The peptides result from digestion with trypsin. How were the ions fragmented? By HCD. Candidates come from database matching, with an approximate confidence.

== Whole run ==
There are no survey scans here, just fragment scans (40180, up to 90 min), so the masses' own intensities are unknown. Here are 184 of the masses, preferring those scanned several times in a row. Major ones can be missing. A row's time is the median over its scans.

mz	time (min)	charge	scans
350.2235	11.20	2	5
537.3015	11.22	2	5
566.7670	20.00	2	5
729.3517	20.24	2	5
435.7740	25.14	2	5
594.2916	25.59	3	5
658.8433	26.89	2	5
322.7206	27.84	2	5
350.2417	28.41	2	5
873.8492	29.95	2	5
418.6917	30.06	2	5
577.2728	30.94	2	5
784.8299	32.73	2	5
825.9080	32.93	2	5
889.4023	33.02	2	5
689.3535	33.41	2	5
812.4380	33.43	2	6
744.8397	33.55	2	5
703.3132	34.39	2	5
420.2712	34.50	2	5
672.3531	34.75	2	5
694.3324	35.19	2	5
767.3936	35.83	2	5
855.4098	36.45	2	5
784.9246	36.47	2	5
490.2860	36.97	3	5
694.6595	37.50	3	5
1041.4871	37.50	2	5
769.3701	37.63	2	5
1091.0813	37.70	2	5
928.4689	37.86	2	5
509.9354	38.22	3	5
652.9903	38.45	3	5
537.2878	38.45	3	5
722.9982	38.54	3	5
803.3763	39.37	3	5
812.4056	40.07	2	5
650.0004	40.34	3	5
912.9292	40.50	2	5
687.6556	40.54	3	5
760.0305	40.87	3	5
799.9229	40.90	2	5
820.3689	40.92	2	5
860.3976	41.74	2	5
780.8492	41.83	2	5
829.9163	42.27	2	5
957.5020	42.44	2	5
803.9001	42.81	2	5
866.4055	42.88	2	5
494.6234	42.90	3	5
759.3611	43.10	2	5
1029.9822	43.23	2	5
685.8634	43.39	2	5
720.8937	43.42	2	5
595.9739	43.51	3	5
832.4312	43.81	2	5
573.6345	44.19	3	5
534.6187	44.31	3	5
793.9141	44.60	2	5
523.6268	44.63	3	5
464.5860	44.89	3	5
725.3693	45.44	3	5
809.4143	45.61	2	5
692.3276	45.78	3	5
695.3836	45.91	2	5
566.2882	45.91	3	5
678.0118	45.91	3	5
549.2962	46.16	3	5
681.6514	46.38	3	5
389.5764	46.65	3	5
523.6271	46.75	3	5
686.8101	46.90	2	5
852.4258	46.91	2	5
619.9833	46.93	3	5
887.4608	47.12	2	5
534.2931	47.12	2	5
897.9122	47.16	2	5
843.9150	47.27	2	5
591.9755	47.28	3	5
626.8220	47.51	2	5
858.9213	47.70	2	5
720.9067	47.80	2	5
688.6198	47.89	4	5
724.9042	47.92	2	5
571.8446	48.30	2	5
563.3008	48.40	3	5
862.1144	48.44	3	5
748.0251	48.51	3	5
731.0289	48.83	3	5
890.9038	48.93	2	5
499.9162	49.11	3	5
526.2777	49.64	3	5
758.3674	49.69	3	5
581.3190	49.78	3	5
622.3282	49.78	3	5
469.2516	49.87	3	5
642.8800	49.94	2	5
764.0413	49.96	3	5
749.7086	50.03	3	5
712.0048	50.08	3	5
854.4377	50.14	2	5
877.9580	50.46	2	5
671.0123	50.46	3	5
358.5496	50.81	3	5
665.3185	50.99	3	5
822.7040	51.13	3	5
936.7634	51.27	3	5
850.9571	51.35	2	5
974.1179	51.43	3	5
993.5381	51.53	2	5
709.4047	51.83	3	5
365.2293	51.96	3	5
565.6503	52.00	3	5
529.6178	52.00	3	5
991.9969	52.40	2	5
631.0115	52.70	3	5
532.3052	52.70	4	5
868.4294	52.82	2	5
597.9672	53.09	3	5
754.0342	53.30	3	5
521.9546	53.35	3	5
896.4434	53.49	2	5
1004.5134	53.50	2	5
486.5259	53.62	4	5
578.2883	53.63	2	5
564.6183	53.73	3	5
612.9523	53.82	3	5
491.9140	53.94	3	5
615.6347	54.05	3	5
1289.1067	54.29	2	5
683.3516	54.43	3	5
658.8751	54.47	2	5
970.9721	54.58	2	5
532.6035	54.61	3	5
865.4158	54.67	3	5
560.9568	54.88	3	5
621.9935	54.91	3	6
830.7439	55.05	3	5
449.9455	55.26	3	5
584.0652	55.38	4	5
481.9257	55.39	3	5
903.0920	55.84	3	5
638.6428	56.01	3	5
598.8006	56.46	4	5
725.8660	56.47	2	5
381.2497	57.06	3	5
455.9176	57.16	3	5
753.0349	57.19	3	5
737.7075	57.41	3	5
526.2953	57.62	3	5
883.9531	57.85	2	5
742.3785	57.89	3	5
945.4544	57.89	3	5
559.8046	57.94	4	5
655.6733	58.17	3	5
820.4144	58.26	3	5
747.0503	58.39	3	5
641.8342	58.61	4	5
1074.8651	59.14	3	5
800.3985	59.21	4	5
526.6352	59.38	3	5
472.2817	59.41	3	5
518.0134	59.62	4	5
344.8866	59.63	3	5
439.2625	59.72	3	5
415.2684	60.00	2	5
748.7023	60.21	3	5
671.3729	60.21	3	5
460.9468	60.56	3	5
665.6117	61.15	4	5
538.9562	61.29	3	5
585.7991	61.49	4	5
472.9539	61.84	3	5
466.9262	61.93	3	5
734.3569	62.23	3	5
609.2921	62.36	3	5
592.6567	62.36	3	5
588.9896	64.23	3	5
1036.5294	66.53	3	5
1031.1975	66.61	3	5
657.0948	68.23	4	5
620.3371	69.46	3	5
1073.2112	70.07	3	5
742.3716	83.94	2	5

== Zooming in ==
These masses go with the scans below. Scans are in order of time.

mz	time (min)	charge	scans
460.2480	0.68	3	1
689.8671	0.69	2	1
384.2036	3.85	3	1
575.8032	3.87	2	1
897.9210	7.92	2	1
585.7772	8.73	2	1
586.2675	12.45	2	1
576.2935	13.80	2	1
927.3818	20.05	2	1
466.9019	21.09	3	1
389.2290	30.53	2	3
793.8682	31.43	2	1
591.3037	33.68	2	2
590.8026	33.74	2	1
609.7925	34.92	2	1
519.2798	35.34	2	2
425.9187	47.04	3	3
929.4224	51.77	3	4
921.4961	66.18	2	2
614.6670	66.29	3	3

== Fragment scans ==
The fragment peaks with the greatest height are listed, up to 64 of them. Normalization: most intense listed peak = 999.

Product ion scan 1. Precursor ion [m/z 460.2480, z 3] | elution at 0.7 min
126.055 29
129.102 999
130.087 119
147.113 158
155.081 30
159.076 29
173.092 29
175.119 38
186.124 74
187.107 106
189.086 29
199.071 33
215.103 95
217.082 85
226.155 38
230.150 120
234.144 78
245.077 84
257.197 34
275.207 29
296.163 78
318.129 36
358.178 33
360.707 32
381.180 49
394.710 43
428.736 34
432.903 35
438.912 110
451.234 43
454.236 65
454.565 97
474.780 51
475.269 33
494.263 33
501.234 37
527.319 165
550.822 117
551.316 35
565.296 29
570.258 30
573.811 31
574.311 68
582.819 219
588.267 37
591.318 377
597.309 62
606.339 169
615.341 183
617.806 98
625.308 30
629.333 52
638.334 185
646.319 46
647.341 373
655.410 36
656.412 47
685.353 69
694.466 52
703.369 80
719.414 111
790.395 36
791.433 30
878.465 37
Fragment assignments: 147.11: y1 +K; 234.14: y2 +S; 381.18: y3 +M[+15.9949]; 494.26: y4 +L; 591.32: y5 +P; 296.16: y5²⁺; 719.41: y6 +K; 474.78: y8²⁺ +TK; 582.82: y10²⁺ +SE; 215.10: b2 +AE[+14.0157]; 394.71: b7²⁺; 129.10: y1-H2O; 130.09: y1-NH3; 527.32: y5-CH4SO; 655.41: y6-CH4SO; 550.82: y10-CH4SO²⁺; 573.81: y10-H2O²⁺; 574.31: y10-NH3²⁺; 187.11: a2; 438.91: precursor-CH4SO³⁺; 454.57: precursor-NH3³⁺; 318.13: internal SET; 358.18: internal PLM[+15.9949]
Candidate: AE[+14.0157]SETKKPLM[+15.9949]SK (prob. 65%)

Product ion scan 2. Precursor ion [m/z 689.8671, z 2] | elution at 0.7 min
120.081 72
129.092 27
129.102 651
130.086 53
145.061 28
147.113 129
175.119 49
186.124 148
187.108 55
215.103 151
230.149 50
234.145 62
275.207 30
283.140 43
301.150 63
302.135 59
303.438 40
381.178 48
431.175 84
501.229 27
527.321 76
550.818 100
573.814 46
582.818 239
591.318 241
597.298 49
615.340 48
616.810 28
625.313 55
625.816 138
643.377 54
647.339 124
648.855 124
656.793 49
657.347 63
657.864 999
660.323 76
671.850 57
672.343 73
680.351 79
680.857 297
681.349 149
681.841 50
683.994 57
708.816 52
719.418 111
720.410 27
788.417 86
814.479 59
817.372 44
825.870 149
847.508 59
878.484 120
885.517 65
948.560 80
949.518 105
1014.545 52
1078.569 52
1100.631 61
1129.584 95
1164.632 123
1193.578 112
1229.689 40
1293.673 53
Fragment assignments: -
Candidate: none found

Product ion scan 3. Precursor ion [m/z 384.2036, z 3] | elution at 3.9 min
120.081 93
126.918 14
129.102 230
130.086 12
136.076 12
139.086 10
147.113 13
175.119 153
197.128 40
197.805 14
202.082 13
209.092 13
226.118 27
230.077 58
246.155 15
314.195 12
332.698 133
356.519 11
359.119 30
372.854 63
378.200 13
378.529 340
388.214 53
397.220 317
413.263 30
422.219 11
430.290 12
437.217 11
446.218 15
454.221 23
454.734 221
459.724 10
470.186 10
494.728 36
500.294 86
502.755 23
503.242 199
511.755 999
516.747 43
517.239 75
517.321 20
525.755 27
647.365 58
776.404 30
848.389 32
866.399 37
Fragment assignments: 175.12: y1 +R; 430.29: y3 +VR; 517.32: y4 +S; 332.70: y5²⁺ +F; 397.22: y6²⁺ +E; 454.73: y7²⁺ +D; 511.76: y8²⁺ +N; 314.20: y2-NH3; 413.26: y3-NH3; 500.29: y4-NH3; 647.37: y5-NH3; 776.40: y6-NH3; 388.21: y6-H2O²⁺; 446.22: y7-NH3²⁺; 502.76: y8-H2O²⁺; 503.24: y8-NH3²⁺; 226.12: b2-NH3; 470.19: b4-NH3; 378.20: precursor-H2O³⁺; 378.53: precursor-NH3³⁺; 202.08: internal ND-CO; 230.08: internal ND; 359.12: internal NDE; 120.08: imm. F
Candidate: KNDEFSVRR (prob. 99%)

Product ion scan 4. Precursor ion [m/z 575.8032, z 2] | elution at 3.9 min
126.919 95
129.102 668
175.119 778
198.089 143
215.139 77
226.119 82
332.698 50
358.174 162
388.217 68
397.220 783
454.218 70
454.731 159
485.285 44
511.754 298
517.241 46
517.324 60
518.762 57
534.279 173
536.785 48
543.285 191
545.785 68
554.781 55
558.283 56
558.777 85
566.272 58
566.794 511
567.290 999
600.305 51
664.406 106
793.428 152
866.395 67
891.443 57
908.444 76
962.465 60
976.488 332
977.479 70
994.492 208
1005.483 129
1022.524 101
Same neutral mass as scan 3, at another charge and at about the same time. The peaks in common include scan 3's y1, y4, y5²⁺, y6²⁺, y7²⁺ and y8²⁺.
Fragment assignments: 175.12: y1 +R; 517.32: y4 +SVR; 332.70: y5²⁺ +F; 793.43: y6 +E; 397.22: y6²⁺; 908.44: y7 +D; 454.73: y7²⁺; 511.75: y8²⁺ +N; 358.17: b3 +KND; 976.49: b8; 388.22: y6-H2O²⁺; 891.44: y7-NH3; 1005.48: y8-NH3; 226.12: b2-NH3; 566.79: precursor-H2O²⁺; 567.29: precursor-NH3²⁺
Candidate: KNDEFSVRR (prob. 99%)

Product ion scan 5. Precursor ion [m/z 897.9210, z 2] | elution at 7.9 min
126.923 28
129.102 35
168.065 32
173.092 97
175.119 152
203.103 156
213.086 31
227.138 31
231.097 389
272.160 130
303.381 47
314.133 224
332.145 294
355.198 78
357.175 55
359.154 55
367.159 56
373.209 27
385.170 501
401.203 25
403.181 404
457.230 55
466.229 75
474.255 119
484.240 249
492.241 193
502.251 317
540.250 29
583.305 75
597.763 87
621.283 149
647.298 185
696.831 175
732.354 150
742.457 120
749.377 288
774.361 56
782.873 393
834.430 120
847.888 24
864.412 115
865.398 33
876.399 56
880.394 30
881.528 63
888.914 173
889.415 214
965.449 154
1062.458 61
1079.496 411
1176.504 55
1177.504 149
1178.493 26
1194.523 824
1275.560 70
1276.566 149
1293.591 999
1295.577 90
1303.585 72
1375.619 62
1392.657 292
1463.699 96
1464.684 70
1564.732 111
Fragment assignments: 175.12: y1 +R; 492.24: y4 +STE; 621.28: y5 +E; 749.38: y6 +K; 864.41: y7 +D; 965.45: y8 +T; 1079.50: y9 +N; 540.25: y9²⁺; 1194.52: y10 +D; 597.76: y10²⁺; 1293.59: y11 +V; 647.30: y11²⁺; 1392.66: y12 +V; 696.83: y12²⁺; 1463.70: y13 +A; 732.35: y13²⁺; 1564.73: y14 +T; 782.87: y14²⁺; 231.10: b2 +TE; 332.15: b3 +T; 403.18: b4 +A; 502.25: b5 +V; 1062.46: y9-NH3; 1176.50: y10-H2O; 1177.50: y10-NH3; 1276.57: y11-NH3; 1375.62: y12-NH3; 774.36: y14-NH3²⁺; 213.09: b2-H2O; 314.13: b3-H2O; 385.17: b4-H2O; 484.24: b5-H2O; 583.31: b6-H2O; 203.10: a2; 474.26: a5; 888.91: precursor-H2O²⁺; 889.42: precursor-NH3²⁺; 173.09: internal TA; 272.16: internal TAV; 401.20: internal ETAV
Candidate: TETAVVDNTDKESTER (prob. 99%)

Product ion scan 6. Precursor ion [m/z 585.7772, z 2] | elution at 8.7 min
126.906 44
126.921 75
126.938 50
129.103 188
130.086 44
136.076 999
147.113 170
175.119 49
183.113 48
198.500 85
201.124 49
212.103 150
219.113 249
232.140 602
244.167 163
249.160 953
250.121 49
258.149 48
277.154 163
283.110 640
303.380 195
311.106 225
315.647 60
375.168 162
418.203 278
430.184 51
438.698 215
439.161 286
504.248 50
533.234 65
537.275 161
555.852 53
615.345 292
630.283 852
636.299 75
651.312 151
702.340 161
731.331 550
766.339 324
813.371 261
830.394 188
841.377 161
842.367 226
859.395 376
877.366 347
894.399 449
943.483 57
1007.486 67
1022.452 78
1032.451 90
Fragment assignments: 147.11: y1 +K; 537.28: y5; 651.31: y6 +N; 766.34: y7 +D; 894.40: y8 +Q; 1007.49: y9 +L; 504.25: y9²⁺; 277.15: b2 +YL; 129.10: y1-H2O; 130.09: y1-NH3; 702.34: y7-CH4SO; 877.37: y8-NH3; 438.70: y8-H2O²⁺; 943.48: y9-CH4SO; 249.16: a2; 136.08: imm. Y
Candidate: YLQDNGSM[+15.9949]VK (prob. 95%)

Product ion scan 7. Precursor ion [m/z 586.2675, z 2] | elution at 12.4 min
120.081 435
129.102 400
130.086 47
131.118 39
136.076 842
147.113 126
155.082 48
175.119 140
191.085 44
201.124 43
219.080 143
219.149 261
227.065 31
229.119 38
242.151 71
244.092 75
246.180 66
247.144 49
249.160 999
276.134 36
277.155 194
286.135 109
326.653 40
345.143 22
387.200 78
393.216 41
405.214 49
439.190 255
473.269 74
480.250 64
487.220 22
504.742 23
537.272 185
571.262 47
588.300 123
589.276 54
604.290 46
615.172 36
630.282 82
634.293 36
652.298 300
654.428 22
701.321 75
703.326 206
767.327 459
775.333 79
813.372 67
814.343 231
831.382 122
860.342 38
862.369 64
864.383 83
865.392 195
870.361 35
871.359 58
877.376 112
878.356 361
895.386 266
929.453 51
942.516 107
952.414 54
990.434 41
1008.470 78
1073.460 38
Relative to scan 6, this peptide measures about 0.98 Da heavier. The peaks in common include that scan's b2, y1 and y5. Shifted by that mass, divided by the ion's charge: scan 6's y6 to 652.30, y7 to 767.33, y8 to 895.39, y9 to 1008.47, y9²⁺ to 504.74.
Fragment assignments: 147.11: y1 +K; 246.18: y2 +V; 393.22: y3 +M[+15.9949]; 480.25: y4 +S; 537.27: y5 +G; 652.30: y6 +N[+0.9840]; 326.65: y6²⁺; 767.33: y7 +D; 895.39: y8 +Q; 1008.47: y9 +L; 504.74: y9²⁺; 277.16: b2 +YL; 405.21: b3 +Q; 129.10: y1-H2O; 130.09: y1-NH3; 473.27: y5-CH4SO; 588.30: y6-CH4SO; 634.29: y6-H2O; 703.33: y7-CH4SO; 831.38: y8-CH4SO; 877.38: y8-H2O; 878.36: y8-NH3; 439.19: y8-H2O²⁺; 387.20: b3-H2O; 249.16: a2; 242.15: internal LQ; 244.09: internal QD; 136.08: imm. Y
Candidate: YLQDN[+0.9840]GSM[+15.9949]VK (prob. 99%)

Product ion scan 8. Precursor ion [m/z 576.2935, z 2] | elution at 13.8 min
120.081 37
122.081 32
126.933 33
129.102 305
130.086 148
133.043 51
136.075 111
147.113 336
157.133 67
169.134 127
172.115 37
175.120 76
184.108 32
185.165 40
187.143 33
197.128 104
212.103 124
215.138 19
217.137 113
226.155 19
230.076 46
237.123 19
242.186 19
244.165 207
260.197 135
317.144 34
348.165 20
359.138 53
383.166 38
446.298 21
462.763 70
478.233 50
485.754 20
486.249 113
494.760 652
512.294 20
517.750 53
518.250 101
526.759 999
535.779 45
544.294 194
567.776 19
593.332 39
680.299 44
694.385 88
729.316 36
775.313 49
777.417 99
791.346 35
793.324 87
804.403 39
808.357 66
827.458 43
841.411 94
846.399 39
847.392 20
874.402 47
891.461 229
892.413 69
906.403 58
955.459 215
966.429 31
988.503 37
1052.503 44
Fragment assignments: 147.11: y1 +K; 260.20: y2 +I; 446.30: y4 +SV; 593.33: y5 +M[+15.9949]; 694.39: y6 +T; 841.41: y7 +M[+15.9949]; 955.46: y8 +N; 478.23: y8²⁺; 1052.50: y9 +P; 526.76: y9²⁺; 197.13: b2 +VP; 793.32: b7; 129.10: y1-H2O; 130.09: y1-NH3; 242.19: y2-H2O; 777.42: y7-CH4SO; 891.46: y8-CH4SO; 494.76: y9-CH4SO²⁺; 517.75: y9-H2O²⁺; 518.25: y9-NH3²⁺; 775.31: b7-H2O; 169.13: a2; 544.29: precursor-CH4SO²⁺; 567.78: precursor-NH3²⁺; 184.11: internal PN-CO; 212.10: internal PN; 359.14: internal PNM[+15.9949]
Candidate: VPNM[+15.9949]TM[+15.9949]SVIK (prob. 99%)

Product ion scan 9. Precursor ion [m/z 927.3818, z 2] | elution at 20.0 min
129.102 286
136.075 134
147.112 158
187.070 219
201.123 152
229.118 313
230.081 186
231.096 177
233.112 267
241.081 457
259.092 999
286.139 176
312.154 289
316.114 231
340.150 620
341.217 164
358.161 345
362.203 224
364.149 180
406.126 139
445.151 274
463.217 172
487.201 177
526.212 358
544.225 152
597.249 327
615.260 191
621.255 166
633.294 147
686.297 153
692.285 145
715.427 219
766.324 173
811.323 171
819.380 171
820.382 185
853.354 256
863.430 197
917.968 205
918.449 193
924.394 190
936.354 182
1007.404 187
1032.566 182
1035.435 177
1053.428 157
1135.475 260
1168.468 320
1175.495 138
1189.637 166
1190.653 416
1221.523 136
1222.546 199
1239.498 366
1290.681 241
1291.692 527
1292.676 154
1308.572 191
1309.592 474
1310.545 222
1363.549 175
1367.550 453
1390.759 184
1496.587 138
Fragment assignments: 233.11: y2 +VD; 766.32: y6; 853.35: y7 +S; 924.39: y8 +A; 1053.43: y9 +E; 1168.47: y10 +D; 1239.50: y11 +A; 1310.55: y12 +A; 1367.55: y13 +G; 1496.59: y14 +E; 259.09: b2 +EE; 358.16: b3 +V; 487.20: b4 +E; 544.23: b5 +G; 615.26: b6 +A; 686.30: b7 +A; 1363.55: b13; 811.32: b15²⁺ +EE; 1035.44: y9-H2O; 1175.50: y11-CH4SO; 241.08: b2-H2O; 340.15: b3-H2O; 526.21: b5-H2O; 597.25: b6-H2O; 231.10: a2; 187.07: internal EG; 201.12: internal EV-CO; 229.12: internal EV; 286.14: internal VEG; 316.11: internal ADE; 406.13: internal M[+15.9949]EE
Candidate: EEVEGAADEASKM[+15.9949]EEVD (prob. 99%)

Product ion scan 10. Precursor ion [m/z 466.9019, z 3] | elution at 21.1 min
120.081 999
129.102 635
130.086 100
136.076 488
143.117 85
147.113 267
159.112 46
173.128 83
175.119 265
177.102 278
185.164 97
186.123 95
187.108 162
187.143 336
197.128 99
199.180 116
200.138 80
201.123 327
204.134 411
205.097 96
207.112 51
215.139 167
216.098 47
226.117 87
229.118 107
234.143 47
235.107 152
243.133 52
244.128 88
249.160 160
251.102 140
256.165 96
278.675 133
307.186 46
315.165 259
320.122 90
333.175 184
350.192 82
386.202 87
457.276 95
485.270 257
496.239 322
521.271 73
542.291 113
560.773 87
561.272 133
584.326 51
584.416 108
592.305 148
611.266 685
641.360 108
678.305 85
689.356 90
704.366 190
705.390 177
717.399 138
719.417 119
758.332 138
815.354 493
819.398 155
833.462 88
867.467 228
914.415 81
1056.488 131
Fragment assignments: 147.11: y1 +K; 204.13: y2 +G; 333.18: y3 +E; 496.24: y4 +Y; 611.27: y5 +D; 758.33: y6 +F; 815.35: y7 +G; 914.42: y8 +V; 1056.49: y10 +AA; 485.27: b5; 641.36: b7 +VG; 129.10: y1-H2O; 130.09: y1-NH3; 186.12: y2-H2O; 315.17: y3-H2O; 386.20: b8-NH3²⁺; 187.11: a2; 457.28: a5; 177.10: internal GF-CO; 200.14: internal KA; 205.10: internal GF; 244.13: internal DK; 320.12: internal GFD; 120.08: imm. F; 136.08: imm. Y
Candidate: VDKAAVGFDYEGK (prob. 99%)

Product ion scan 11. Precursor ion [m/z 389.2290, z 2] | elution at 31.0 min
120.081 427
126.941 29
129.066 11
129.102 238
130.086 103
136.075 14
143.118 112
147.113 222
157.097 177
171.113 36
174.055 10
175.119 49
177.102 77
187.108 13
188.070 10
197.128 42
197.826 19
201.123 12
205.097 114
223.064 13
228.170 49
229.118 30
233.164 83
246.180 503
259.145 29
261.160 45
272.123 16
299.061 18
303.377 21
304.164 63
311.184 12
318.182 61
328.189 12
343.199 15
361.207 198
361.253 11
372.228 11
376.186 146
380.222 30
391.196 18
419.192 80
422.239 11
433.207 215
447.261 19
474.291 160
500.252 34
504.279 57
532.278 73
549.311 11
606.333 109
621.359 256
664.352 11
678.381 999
Fragment assignments: 147.11: y1 +K; 246.18: y2 +V; 361.21: y3 +D; 474.29: y4 +I; 621.36: y5 +F; 311.18: y5²⁺; 678.38: y6 +G; 157.10: b2 +VG; 304.16: b3 +F; 532.28: b5 +ID; 130.09: y1-NH3; 228.17: y2-H2O; 343.20: y3-H2O; 129.10: a2; 504.28: a5; 380.22: precursor-H2O²⁺; 177.10: internal GF-CO; 201.12: internal ID-CO; 205.10: internal GF; 229.12: internal ID; 233.16: internal FI-CO; 261.16: internal FI; 318.18: internal GFI; 328.19: internal IDV; 376.19: internal FID; 433.21: internal GFID; 120.08: imm. F
Candidate: VGFIDVK (prob. 99%)

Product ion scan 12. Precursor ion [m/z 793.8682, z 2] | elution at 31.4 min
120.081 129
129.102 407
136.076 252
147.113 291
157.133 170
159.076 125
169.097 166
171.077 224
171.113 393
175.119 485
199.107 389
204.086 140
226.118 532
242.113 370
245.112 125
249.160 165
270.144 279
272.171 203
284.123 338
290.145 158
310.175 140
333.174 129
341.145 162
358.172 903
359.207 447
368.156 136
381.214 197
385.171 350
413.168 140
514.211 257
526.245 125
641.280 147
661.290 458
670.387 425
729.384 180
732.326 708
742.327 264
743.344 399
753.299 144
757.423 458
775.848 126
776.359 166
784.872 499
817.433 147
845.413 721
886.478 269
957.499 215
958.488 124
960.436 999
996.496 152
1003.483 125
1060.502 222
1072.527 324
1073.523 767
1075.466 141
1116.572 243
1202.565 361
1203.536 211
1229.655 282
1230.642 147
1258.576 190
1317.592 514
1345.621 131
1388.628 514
Fragment assignments: 175.12: y1 +R; 290.15: y2 +D; 661.29: y5 +NQE; 732.33: y6 +A; 845.41: y7 +L; 960.44: y8 +D; 1073.52: y9 +L; 1202.57: y10 +E; 1317.59: y11 +D; 1388.63: y12 +A; 743.34: y13²⁺ +P; 199.11: b2 +TP; 270.14: b3 +A; 385.17: b4 +D; 514.21: b5 +E; 742.33: b7 +LD; 171.11: a2; 169.10: internal PA; 284.12: internal PAD; 413.17: internal PADE; 641.28: internal PADELD
Candidate: TPADELDLANQEDR (prob. 99%)

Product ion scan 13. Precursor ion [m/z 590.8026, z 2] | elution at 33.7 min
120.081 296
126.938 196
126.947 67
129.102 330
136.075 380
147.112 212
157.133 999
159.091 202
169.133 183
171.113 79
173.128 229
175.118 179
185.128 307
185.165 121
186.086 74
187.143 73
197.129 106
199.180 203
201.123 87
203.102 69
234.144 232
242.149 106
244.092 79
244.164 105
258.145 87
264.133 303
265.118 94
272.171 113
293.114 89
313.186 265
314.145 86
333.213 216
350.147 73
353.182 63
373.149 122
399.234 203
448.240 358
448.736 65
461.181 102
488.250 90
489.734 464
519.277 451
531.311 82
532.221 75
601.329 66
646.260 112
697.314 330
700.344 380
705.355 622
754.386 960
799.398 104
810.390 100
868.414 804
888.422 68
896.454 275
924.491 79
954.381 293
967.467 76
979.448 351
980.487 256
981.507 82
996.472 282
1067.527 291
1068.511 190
Fragment assignments: 147.11: y1 +K; 234.14: y2 +S; 333.21: y3 +V; 448.24: y4 +D; 519.28: y5 +A; 705.36: y6 +W; 353.18: y6²⁺; 868.41: y7 +Y; 996.47: y8 +Q; 185.13: b2 +AL; 313.19: b3 +Q; 129.10: y1-H2O; 979.45: y8-NH3; 489.73: y8-H2O²⁺; 157.13: a2; 242.15: internal LQ; 350.15: internal YW; 373.15: internal WAD; 136.08: imm. Y; 159.09: imm. W
Candidate: ALQYWADVSK (prob. 99%)

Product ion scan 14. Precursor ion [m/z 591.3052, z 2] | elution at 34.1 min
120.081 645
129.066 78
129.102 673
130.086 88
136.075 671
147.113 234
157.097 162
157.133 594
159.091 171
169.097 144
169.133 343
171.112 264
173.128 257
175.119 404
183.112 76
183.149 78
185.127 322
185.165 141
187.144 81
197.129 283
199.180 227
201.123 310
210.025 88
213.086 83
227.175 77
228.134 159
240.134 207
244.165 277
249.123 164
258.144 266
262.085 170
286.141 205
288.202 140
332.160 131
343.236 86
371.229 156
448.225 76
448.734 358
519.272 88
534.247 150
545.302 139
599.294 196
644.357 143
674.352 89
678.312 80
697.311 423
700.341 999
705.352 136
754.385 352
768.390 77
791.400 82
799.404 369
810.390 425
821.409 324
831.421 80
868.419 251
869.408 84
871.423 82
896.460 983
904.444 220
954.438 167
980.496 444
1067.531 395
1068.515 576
Fragment assignments: 175.12: y1 +R; 599.29: y4 +YNF; 700.34: y5 +T; 799.40: y6 +V; 896.46: y7 +P; 448.73: y7²⁺; 1068.52: y9 +GD; 171.11: b2 +IG; 286.14: b3 +D; 258.14: a3; 120.08: imm. F; 136.08: imm. Y
Candidate: IGDPVTYNFR (prob. 90%)

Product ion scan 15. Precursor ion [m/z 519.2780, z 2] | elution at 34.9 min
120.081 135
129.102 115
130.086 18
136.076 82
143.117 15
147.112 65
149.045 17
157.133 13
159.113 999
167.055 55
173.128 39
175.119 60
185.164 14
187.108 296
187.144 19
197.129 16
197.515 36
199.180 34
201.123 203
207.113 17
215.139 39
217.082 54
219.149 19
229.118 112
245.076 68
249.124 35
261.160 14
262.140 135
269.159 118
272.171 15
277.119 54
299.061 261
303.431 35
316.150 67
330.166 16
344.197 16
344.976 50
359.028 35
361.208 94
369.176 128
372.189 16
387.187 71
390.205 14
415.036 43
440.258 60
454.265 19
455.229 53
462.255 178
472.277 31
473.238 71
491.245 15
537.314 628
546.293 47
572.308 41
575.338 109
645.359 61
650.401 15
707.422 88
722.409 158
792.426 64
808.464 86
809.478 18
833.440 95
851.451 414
Fragment assignments: 147.11: y1 +K; 262.14: y2 +D; 361.21: y3 +V; 462.26: y4 +T; 575.34: y5 +L; 722.41: y6 +F; 851.45: y7 +E; 187.11: b2 +SV; 316.15: b3 +E; 129.10: y1-H2O; 130.09: y1-NH3; 833.44: y7-H2O; 159.11: a2; 173.13: internal TV-CO; 187.14: internal LT-CO; 197.13: internal LT-H2O; 201.12: internal TV; 215.14: internal LT; 229.12: internal VE; 249.12: internal EF-CO; 261.16: internal FL; 277.12: internal EF; 372.19: internal EFL-H2O; 390.21: internal EFL; 120.08: imm. F
Candidate: SVEFLTVDK (prob. 99%)

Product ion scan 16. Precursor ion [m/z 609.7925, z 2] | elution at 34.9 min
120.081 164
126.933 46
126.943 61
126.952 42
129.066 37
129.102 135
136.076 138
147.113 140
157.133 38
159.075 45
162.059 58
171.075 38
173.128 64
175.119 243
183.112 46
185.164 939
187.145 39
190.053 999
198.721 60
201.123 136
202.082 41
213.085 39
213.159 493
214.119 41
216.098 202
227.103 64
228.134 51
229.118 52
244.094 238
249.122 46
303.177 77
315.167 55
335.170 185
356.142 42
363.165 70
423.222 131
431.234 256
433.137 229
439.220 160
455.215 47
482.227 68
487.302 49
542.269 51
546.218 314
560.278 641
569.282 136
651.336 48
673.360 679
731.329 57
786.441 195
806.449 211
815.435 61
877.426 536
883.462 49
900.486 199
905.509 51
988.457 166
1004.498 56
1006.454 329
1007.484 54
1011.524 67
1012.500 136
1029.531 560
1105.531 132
Fragment assignments: 175.12: y1 +R; 303.18: y2 +Q; 431.23: y3 +Q; 560.28: y4 +E; 673.36: y5 +L; 786.44: y6 +L; 900.49: y7 +N; 1029.53: y8 +E; 190.05: b1 +[+42.0106]-M[+15.9949]; 433.14: b3 +EN; 546.22: b4 +L; 542.27: y4-H2O; 883.46: y7-NH3; 1011.52: y8-H2O; 1012.50: y8-NH3; 482.23: b4-CH4SO; 162.06: a1; 216.10: internal EN-CO; 228.13: internal NL; 244.09: internal EN
Candidate: [+42.0106]-M[+15.9949]ENLLEQQR (prob. 99%)

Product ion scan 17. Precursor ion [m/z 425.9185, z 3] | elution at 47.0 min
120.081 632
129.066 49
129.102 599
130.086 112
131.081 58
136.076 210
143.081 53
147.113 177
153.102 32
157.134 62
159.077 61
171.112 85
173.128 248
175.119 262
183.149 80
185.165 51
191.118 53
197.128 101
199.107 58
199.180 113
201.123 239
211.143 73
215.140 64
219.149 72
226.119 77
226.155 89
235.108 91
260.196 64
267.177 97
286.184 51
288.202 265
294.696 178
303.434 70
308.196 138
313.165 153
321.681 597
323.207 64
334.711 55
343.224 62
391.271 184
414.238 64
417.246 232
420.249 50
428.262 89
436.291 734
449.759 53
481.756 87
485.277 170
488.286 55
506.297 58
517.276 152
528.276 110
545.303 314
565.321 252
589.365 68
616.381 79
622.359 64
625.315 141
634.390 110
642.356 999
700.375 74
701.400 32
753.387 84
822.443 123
Fragment assignments: 175.12: y1 +R; 288.20: y2 +L; 417.25: y3 +E; 545.30: y4 +Q; 642.36: y5 +P; 321.68: y5²⁺; 226.16: b2 +KP; 323.21: b3 +P; 436.29: b4 +L; 267.18: b5²⁺ +P; 634.39: b6 +T; 528.28: y4-NH3; 313.17: y5-NH3²⁺; 822.44: y7-H2O; 565.32: y10-H2O²⁺; 153.10: b3-H2O²⁺; 616.38: b6-H2O; 171.11: internal PT-CO; 183.15: internal PL-CO; 199.11: internal PT; 211.14: internal PL; 226.12: internal PQ; 308.20: internal PPL; 506.30: internal PPLPT
Candidate: KPPLPTPQELR (prob. 99%)

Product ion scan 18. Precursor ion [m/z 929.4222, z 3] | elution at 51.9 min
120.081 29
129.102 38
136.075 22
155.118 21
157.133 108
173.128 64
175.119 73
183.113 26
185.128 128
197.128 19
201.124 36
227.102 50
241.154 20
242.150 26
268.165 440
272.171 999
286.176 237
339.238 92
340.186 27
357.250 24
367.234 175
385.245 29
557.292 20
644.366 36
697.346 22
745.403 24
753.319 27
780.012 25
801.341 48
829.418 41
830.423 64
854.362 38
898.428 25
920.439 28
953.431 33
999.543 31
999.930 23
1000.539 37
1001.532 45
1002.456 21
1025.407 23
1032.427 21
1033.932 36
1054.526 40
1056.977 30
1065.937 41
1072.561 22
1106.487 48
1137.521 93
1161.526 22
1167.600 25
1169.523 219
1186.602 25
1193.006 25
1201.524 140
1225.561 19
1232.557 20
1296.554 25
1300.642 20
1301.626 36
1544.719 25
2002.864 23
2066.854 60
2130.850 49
Fragment assignments: 175.12: y1 +R; 272.17: y2 +P; 1296.55: y11; 1201.52: y20²⁺; 185.13: b2 +AL; 286.18: b3 +T; 385.25: b4 +V; 1232.56: y11-CH4SO; 1169.52: y20-CH4SO²⁺; 1193.01: y20-NH3²⁺; 268.17: b3-H2O; 367.23: b4-H2O; 157.13: a2; 357.25: a4; 173.13: internal TV-CO; 183.11: internal TV-H2O; 197.13: internal VP; 201.12: internal TV; 227.10: internal PE; 340.19: internal PEL; 697.35: internal PELTQQ; 120.08: imm. F
Candidate: ALTVPELTQQM[+15.9949]FDSKNM[+15.9949]MAAC[+57.0215]DPR (prob. 45%); or ALTVPELTQQM[+15.9949]FDSKNMM[+15.9949]AAC[+57.0215]DPR (prob. 40%); or ALTVPELTQQMFDSKNM[+15.9949]M[+15.9949]AAC[+57.0215]DPR (prob. 5%)
Same sequence; the site is what is uncertain.

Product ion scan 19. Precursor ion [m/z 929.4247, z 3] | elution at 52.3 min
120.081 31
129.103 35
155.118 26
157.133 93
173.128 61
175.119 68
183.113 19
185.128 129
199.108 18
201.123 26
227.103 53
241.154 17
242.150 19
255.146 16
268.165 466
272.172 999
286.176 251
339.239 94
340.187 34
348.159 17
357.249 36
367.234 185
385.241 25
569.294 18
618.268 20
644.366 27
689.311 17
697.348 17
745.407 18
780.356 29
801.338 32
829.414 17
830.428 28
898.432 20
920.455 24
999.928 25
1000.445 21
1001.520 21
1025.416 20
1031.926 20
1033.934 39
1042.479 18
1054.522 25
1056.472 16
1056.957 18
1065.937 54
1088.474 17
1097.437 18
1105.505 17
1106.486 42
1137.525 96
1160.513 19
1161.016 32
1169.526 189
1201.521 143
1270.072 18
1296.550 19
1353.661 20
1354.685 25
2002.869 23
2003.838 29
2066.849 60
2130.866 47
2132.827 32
Fragment assignments: 175.12: y1 +R; 272.17: y2 +P; 618.27: y5 +AC[+57.0215]D; 1296.55: y11; 1031.93: y17²⁺; 1088.47: y18²⁺ +L; 1201.52: y20²⁺ +PE; 185.13: b2 +AL; 286.18: b3 +T; 385.24: b4 +V; 255.15: y2-NH3; 999.93: y17-CH4SO²⁺; 1056.47: y18-CH4SO²⁺; 268.17: b3-H2O; 367.23: b4-H2O; 157.13: a2; 357.25: a4; 173.13: internal TV-CO; 183.11: internal TV-H2O; 199.11: internal PE-CO; 201.12: internal TV; 227.10: internal PE; 340.19: internal PEL; 569.29: internal PELTQ; 697.35: internal PELTQQ; 120.08: imm. F
Candidate: ALTVPELTQQM[+15.9949]FDSKNM[+15.9949]MAAC[+57.0215]DPR (prob. 40%); or ALTVPELTQQM[+15.9949]FDSKNMM[+15.9949]AAC[+57.0215]DPR (prob. 35%); or ALTVPELTQQMFDSKNM[+15.9949]M[+15.9949]AAC[+57.0215]DPR (prob. 10%)
Same sequence; the site is what is uncertain.

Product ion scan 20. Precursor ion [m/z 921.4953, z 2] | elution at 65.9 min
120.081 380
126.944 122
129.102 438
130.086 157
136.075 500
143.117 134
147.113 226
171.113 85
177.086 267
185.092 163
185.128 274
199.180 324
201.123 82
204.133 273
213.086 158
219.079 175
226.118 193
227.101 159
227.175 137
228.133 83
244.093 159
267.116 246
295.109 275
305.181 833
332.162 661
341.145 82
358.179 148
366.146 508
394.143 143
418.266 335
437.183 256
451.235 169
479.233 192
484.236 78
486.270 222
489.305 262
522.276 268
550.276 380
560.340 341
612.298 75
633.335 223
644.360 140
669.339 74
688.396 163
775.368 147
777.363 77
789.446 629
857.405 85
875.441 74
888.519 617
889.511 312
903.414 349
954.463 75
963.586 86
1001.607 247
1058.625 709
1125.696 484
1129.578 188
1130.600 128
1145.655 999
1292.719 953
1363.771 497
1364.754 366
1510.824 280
Fragment assignments: 147.11: y1 +K; 204.13: y2 +G; 305.18: y3 +T; 418.27: y4 +I; 489.31: y5 +A; 560.34: y6 +A; 688.40: y7 +Q; 789.45: y8 +T; 888.52: y9 +V; 1001.61: y10 +I; 1058.63: y11 +G; 1145.66: y12 +S; 1292.72: y13 +F; 1363.77: y14 +A; 1510.82: y15 +F; 185.13: b2 +LA; 332.16: b3 +M[+15.9949]; 479.23: b4 +F; 550.28: b5 +A; 954.46: b9; 129.10: y1-H2O; 130.09: y1-NH3; 486.27: b5-CH4SO; 633.34: b6-CH4SO; 451.24: a4; 522.28: a5; 143.12: internal GI-CO; 171.11: internal GI; 201.12: internal VT; 219.08: internal AM[+15.9949]; 267.12: internal M[+15.9949]F-CO; 295.11: internal M[+15.9949]F; 366.15: internal AM[+15.9949]F; 437.18: internal AM[+15.9949]FA; 120.08: imm. F
Candidate: LAM[+15.9949]FAFSGIVTQAAITGK (prob. 99%)

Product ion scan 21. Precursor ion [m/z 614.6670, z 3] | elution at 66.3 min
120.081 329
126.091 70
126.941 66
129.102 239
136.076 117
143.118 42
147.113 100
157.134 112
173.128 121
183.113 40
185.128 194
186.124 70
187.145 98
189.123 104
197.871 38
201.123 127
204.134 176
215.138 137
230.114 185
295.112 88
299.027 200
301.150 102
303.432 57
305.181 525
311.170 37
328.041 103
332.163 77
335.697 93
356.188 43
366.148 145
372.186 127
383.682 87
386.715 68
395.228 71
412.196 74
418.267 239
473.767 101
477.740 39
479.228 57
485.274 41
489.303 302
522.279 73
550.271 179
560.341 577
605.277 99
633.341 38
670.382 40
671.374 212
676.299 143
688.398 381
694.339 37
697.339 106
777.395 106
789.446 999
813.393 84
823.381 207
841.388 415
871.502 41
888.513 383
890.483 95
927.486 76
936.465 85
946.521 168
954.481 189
Same neutral mass as scan 20, at another charge and at about the same time. The peaks in common include scan 20's y2, y3, y4, y5, y6, y7, y8 and y9.
Fragment assignments: 147.11: y1 +K; 204.13: y2 +G; 305.18: y3 +T; 418.27: y4 +I; 489.30: y5 +A; 560.34: y6 +A; 688.40: y7 +Q; 789.45: y8 +T; 395.23: y8²⁺; 888.51: y9 +V; 185.13: b2 +LA; 332.16: b3 +M[+15.9949]; 479.23: b4 +F; 550.27: b5 +A; 697.34: b6 +F; 841.39: b8 +SG; 954.48: b9 +I; 129.10: y1-H2O; 186.12: y2-H2O; 201.12: y4-NH3²⁺; 670.38: y7-H2O; 671.37: y7-NH3; 335.70: y7-H2O²⁺; 386.72: y8-NH3²⁺; 633.34: b6-CH4SO; 777.40: b8-CH4SO; 823.38: b8-H2O; 890.48: b9-CH4SO; 936.47: b9-H2O; 157.13: a2; 813.39: a8; 187.15: internal IT-CO; 215.14: internal IT; 230.11: internal TQ; 295.11: internal M[+15.9949]F; 301.15: internal TQA; 366.15: internal AM[+15.9949]F; 372.19: internal TQAA; 120.08: imm. F
Candidate: LAM[+15.9949]FAFSGIVTQAAITGK (prob. 99%)

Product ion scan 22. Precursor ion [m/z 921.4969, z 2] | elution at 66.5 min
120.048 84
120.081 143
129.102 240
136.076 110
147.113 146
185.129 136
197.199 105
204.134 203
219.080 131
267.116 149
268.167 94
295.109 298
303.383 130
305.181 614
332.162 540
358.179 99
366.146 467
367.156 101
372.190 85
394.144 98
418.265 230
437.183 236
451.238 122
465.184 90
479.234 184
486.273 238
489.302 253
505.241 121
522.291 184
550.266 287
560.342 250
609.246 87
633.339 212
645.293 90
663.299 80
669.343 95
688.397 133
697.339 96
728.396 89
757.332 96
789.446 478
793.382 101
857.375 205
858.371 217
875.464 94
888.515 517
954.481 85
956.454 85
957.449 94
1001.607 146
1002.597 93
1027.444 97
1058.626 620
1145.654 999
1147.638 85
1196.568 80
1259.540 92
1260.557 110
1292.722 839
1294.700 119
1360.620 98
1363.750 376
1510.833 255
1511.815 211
The same neutral mass as scan 21, in a different charge state and at about the same time. Shared peaks include scan 21's y2, y3, y4, y5, y6, y7, y8 and y9.
Fragment assignments: 147.11: y1 +K; 204.13: y2 +G; 305.18: y3 +T; 418.27: y4 +I; 489.30: y5 +A; 560.34: y6 +A; 688.40: y7 +Q; 789.45: y8 +T; 888.52: y9 +V; 1001.61: y10 +I; 1058.63: y11 +G; 1145.65: y12 +S; 1292.72: y13 +F; 1363.75: y14 +A; 1510.83: y15 +F; 185.13: b2 +LA; 332.16: b3 +M[+15.9949]; 479.23: b4 +F; 550.27: b5 +A; 697.34: b6 +F; 954.48: b9 +SGI; 129.10: y1-H2O; 268.17: b3-CH4SO; 486.27: b5-CH4SO; 633.34: b6-CH4SO; 451.24: a4; 669.34: a6; 219.08: internal AM[+15.9949]; 267.12: internal M[+15.9949]F-CO; 295.11: internal M[+15.9949]F; 366.15: internal AM[+15.9949]F; 372.19: internal TQAA; 437.18: internal AM[+15.9949]FA; 120.08: imm. F
Candidate: LAM[+15.9949]FAFSGIVTQAAITGK (prob. 99%)

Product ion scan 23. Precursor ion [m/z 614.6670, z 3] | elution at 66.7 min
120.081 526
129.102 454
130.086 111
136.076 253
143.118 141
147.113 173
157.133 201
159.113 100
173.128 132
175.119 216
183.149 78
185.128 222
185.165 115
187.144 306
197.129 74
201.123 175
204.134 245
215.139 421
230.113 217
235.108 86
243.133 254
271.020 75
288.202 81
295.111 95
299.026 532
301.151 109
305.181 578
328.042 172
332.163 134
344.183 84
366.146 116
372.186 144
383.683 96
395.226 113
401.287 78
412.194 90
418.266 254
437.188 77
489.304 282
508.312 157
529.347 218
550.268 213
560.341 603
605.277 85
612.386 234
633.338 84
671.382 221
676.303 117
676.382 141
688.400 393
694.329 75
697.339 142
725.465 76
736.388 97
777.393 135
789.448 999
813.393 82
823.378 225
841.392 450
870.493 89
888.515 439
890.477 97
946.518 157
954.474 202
Same precursor as scan 21 and at about the same time. Recurring here: that scan's y3, y4, y5, y6, y7, y8, y8²⁺ and y9.
Fragment assignments: 147.11: y1 +K; 204.13: y2 +G; 305.18: y3 +T; 418.27: y4 +I; 489.30: y5 +A; 560.34: y6 +A; 688.40: y7 +Q; 789.45: y8 +T; 395.23: y8²⁺; 888.52: y9 +V; 185.13: b2 +LA; 332.16: b3 +M[+15.9949]; 550.27: b5 +FA; 697.34: b6 +F; 841.39: b8 +SG; 954.47: b9 +I; 129.10: y1-H2O; 130.09: y1-NH3; 201.12: y4-NH3²⁺; 633.34: b6-CH4SO; 777.39: b8-CH4SO; 823.38: b8-H2O; 890.48: b9-CH4SO; 157.13: a2; 813.39: a8; 187.14: internal IT-CO; 197.13: internal IT-H2O; 215.14: internal IT; 230.11: internal TQ; 235.11: internal FS; 295.11: internal M[+15.9949]F; 301.15: internal TQA; 366.15: internal AM[+15.9949]F; 372.19: internal TQAA; 437.19: internal AM[+15.9949]FA; 120.08: imm. F
Candidate: LAM[+15.9949]FAFSGIVTQAAITGK (prob. 99%)

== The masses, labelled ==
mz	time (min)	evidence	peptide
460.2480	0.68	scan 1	AE[+14.0157]SETKKPLM[+15.9949]SK (uncertain)
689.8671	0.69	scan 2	unknown
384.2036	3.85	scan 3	KNDEFSVRR
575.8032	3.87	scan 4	KNDEFSVRR
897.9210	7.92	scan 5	TETAVVDNTDKESTER
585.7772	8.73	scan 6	YLQDNGSM[+15.9949]VK
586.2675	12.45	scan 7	YLQDN[+0.9840]GSM[+15.9949]VK
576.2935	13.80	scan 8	VPNM[+15.9949]TM[+15.9949]SVIK
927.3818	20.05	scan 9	EEVEGAADEASKM[+15.9949]EEVD
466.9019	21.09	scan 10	VDKAAVGFDYEGK
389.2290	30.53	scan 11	VGFIDVK
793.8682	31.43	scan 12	TPADELDLANQEDR
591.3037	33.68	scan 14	IGDPVTYNFR
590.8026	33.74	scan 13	ALQYWADVSK
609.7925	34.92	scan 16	[+42.0106]-M[+15.9949]ENLLEQQR
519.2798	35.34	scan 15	SVEFLTVDK
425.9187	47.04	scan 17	KPPLPTPQELR
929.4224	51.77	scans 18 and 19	ALTVPELTQQM[+15.9949]FDSKNM[+15.9949]MAAC[+57.0215]DPR (site uncertain)
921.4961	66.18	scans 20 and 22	LAM[+15.9949]FAFSGIVTQAAITGK
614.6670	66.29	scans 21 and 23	LAM[+15.9949]FAFSGIVTQAAITGK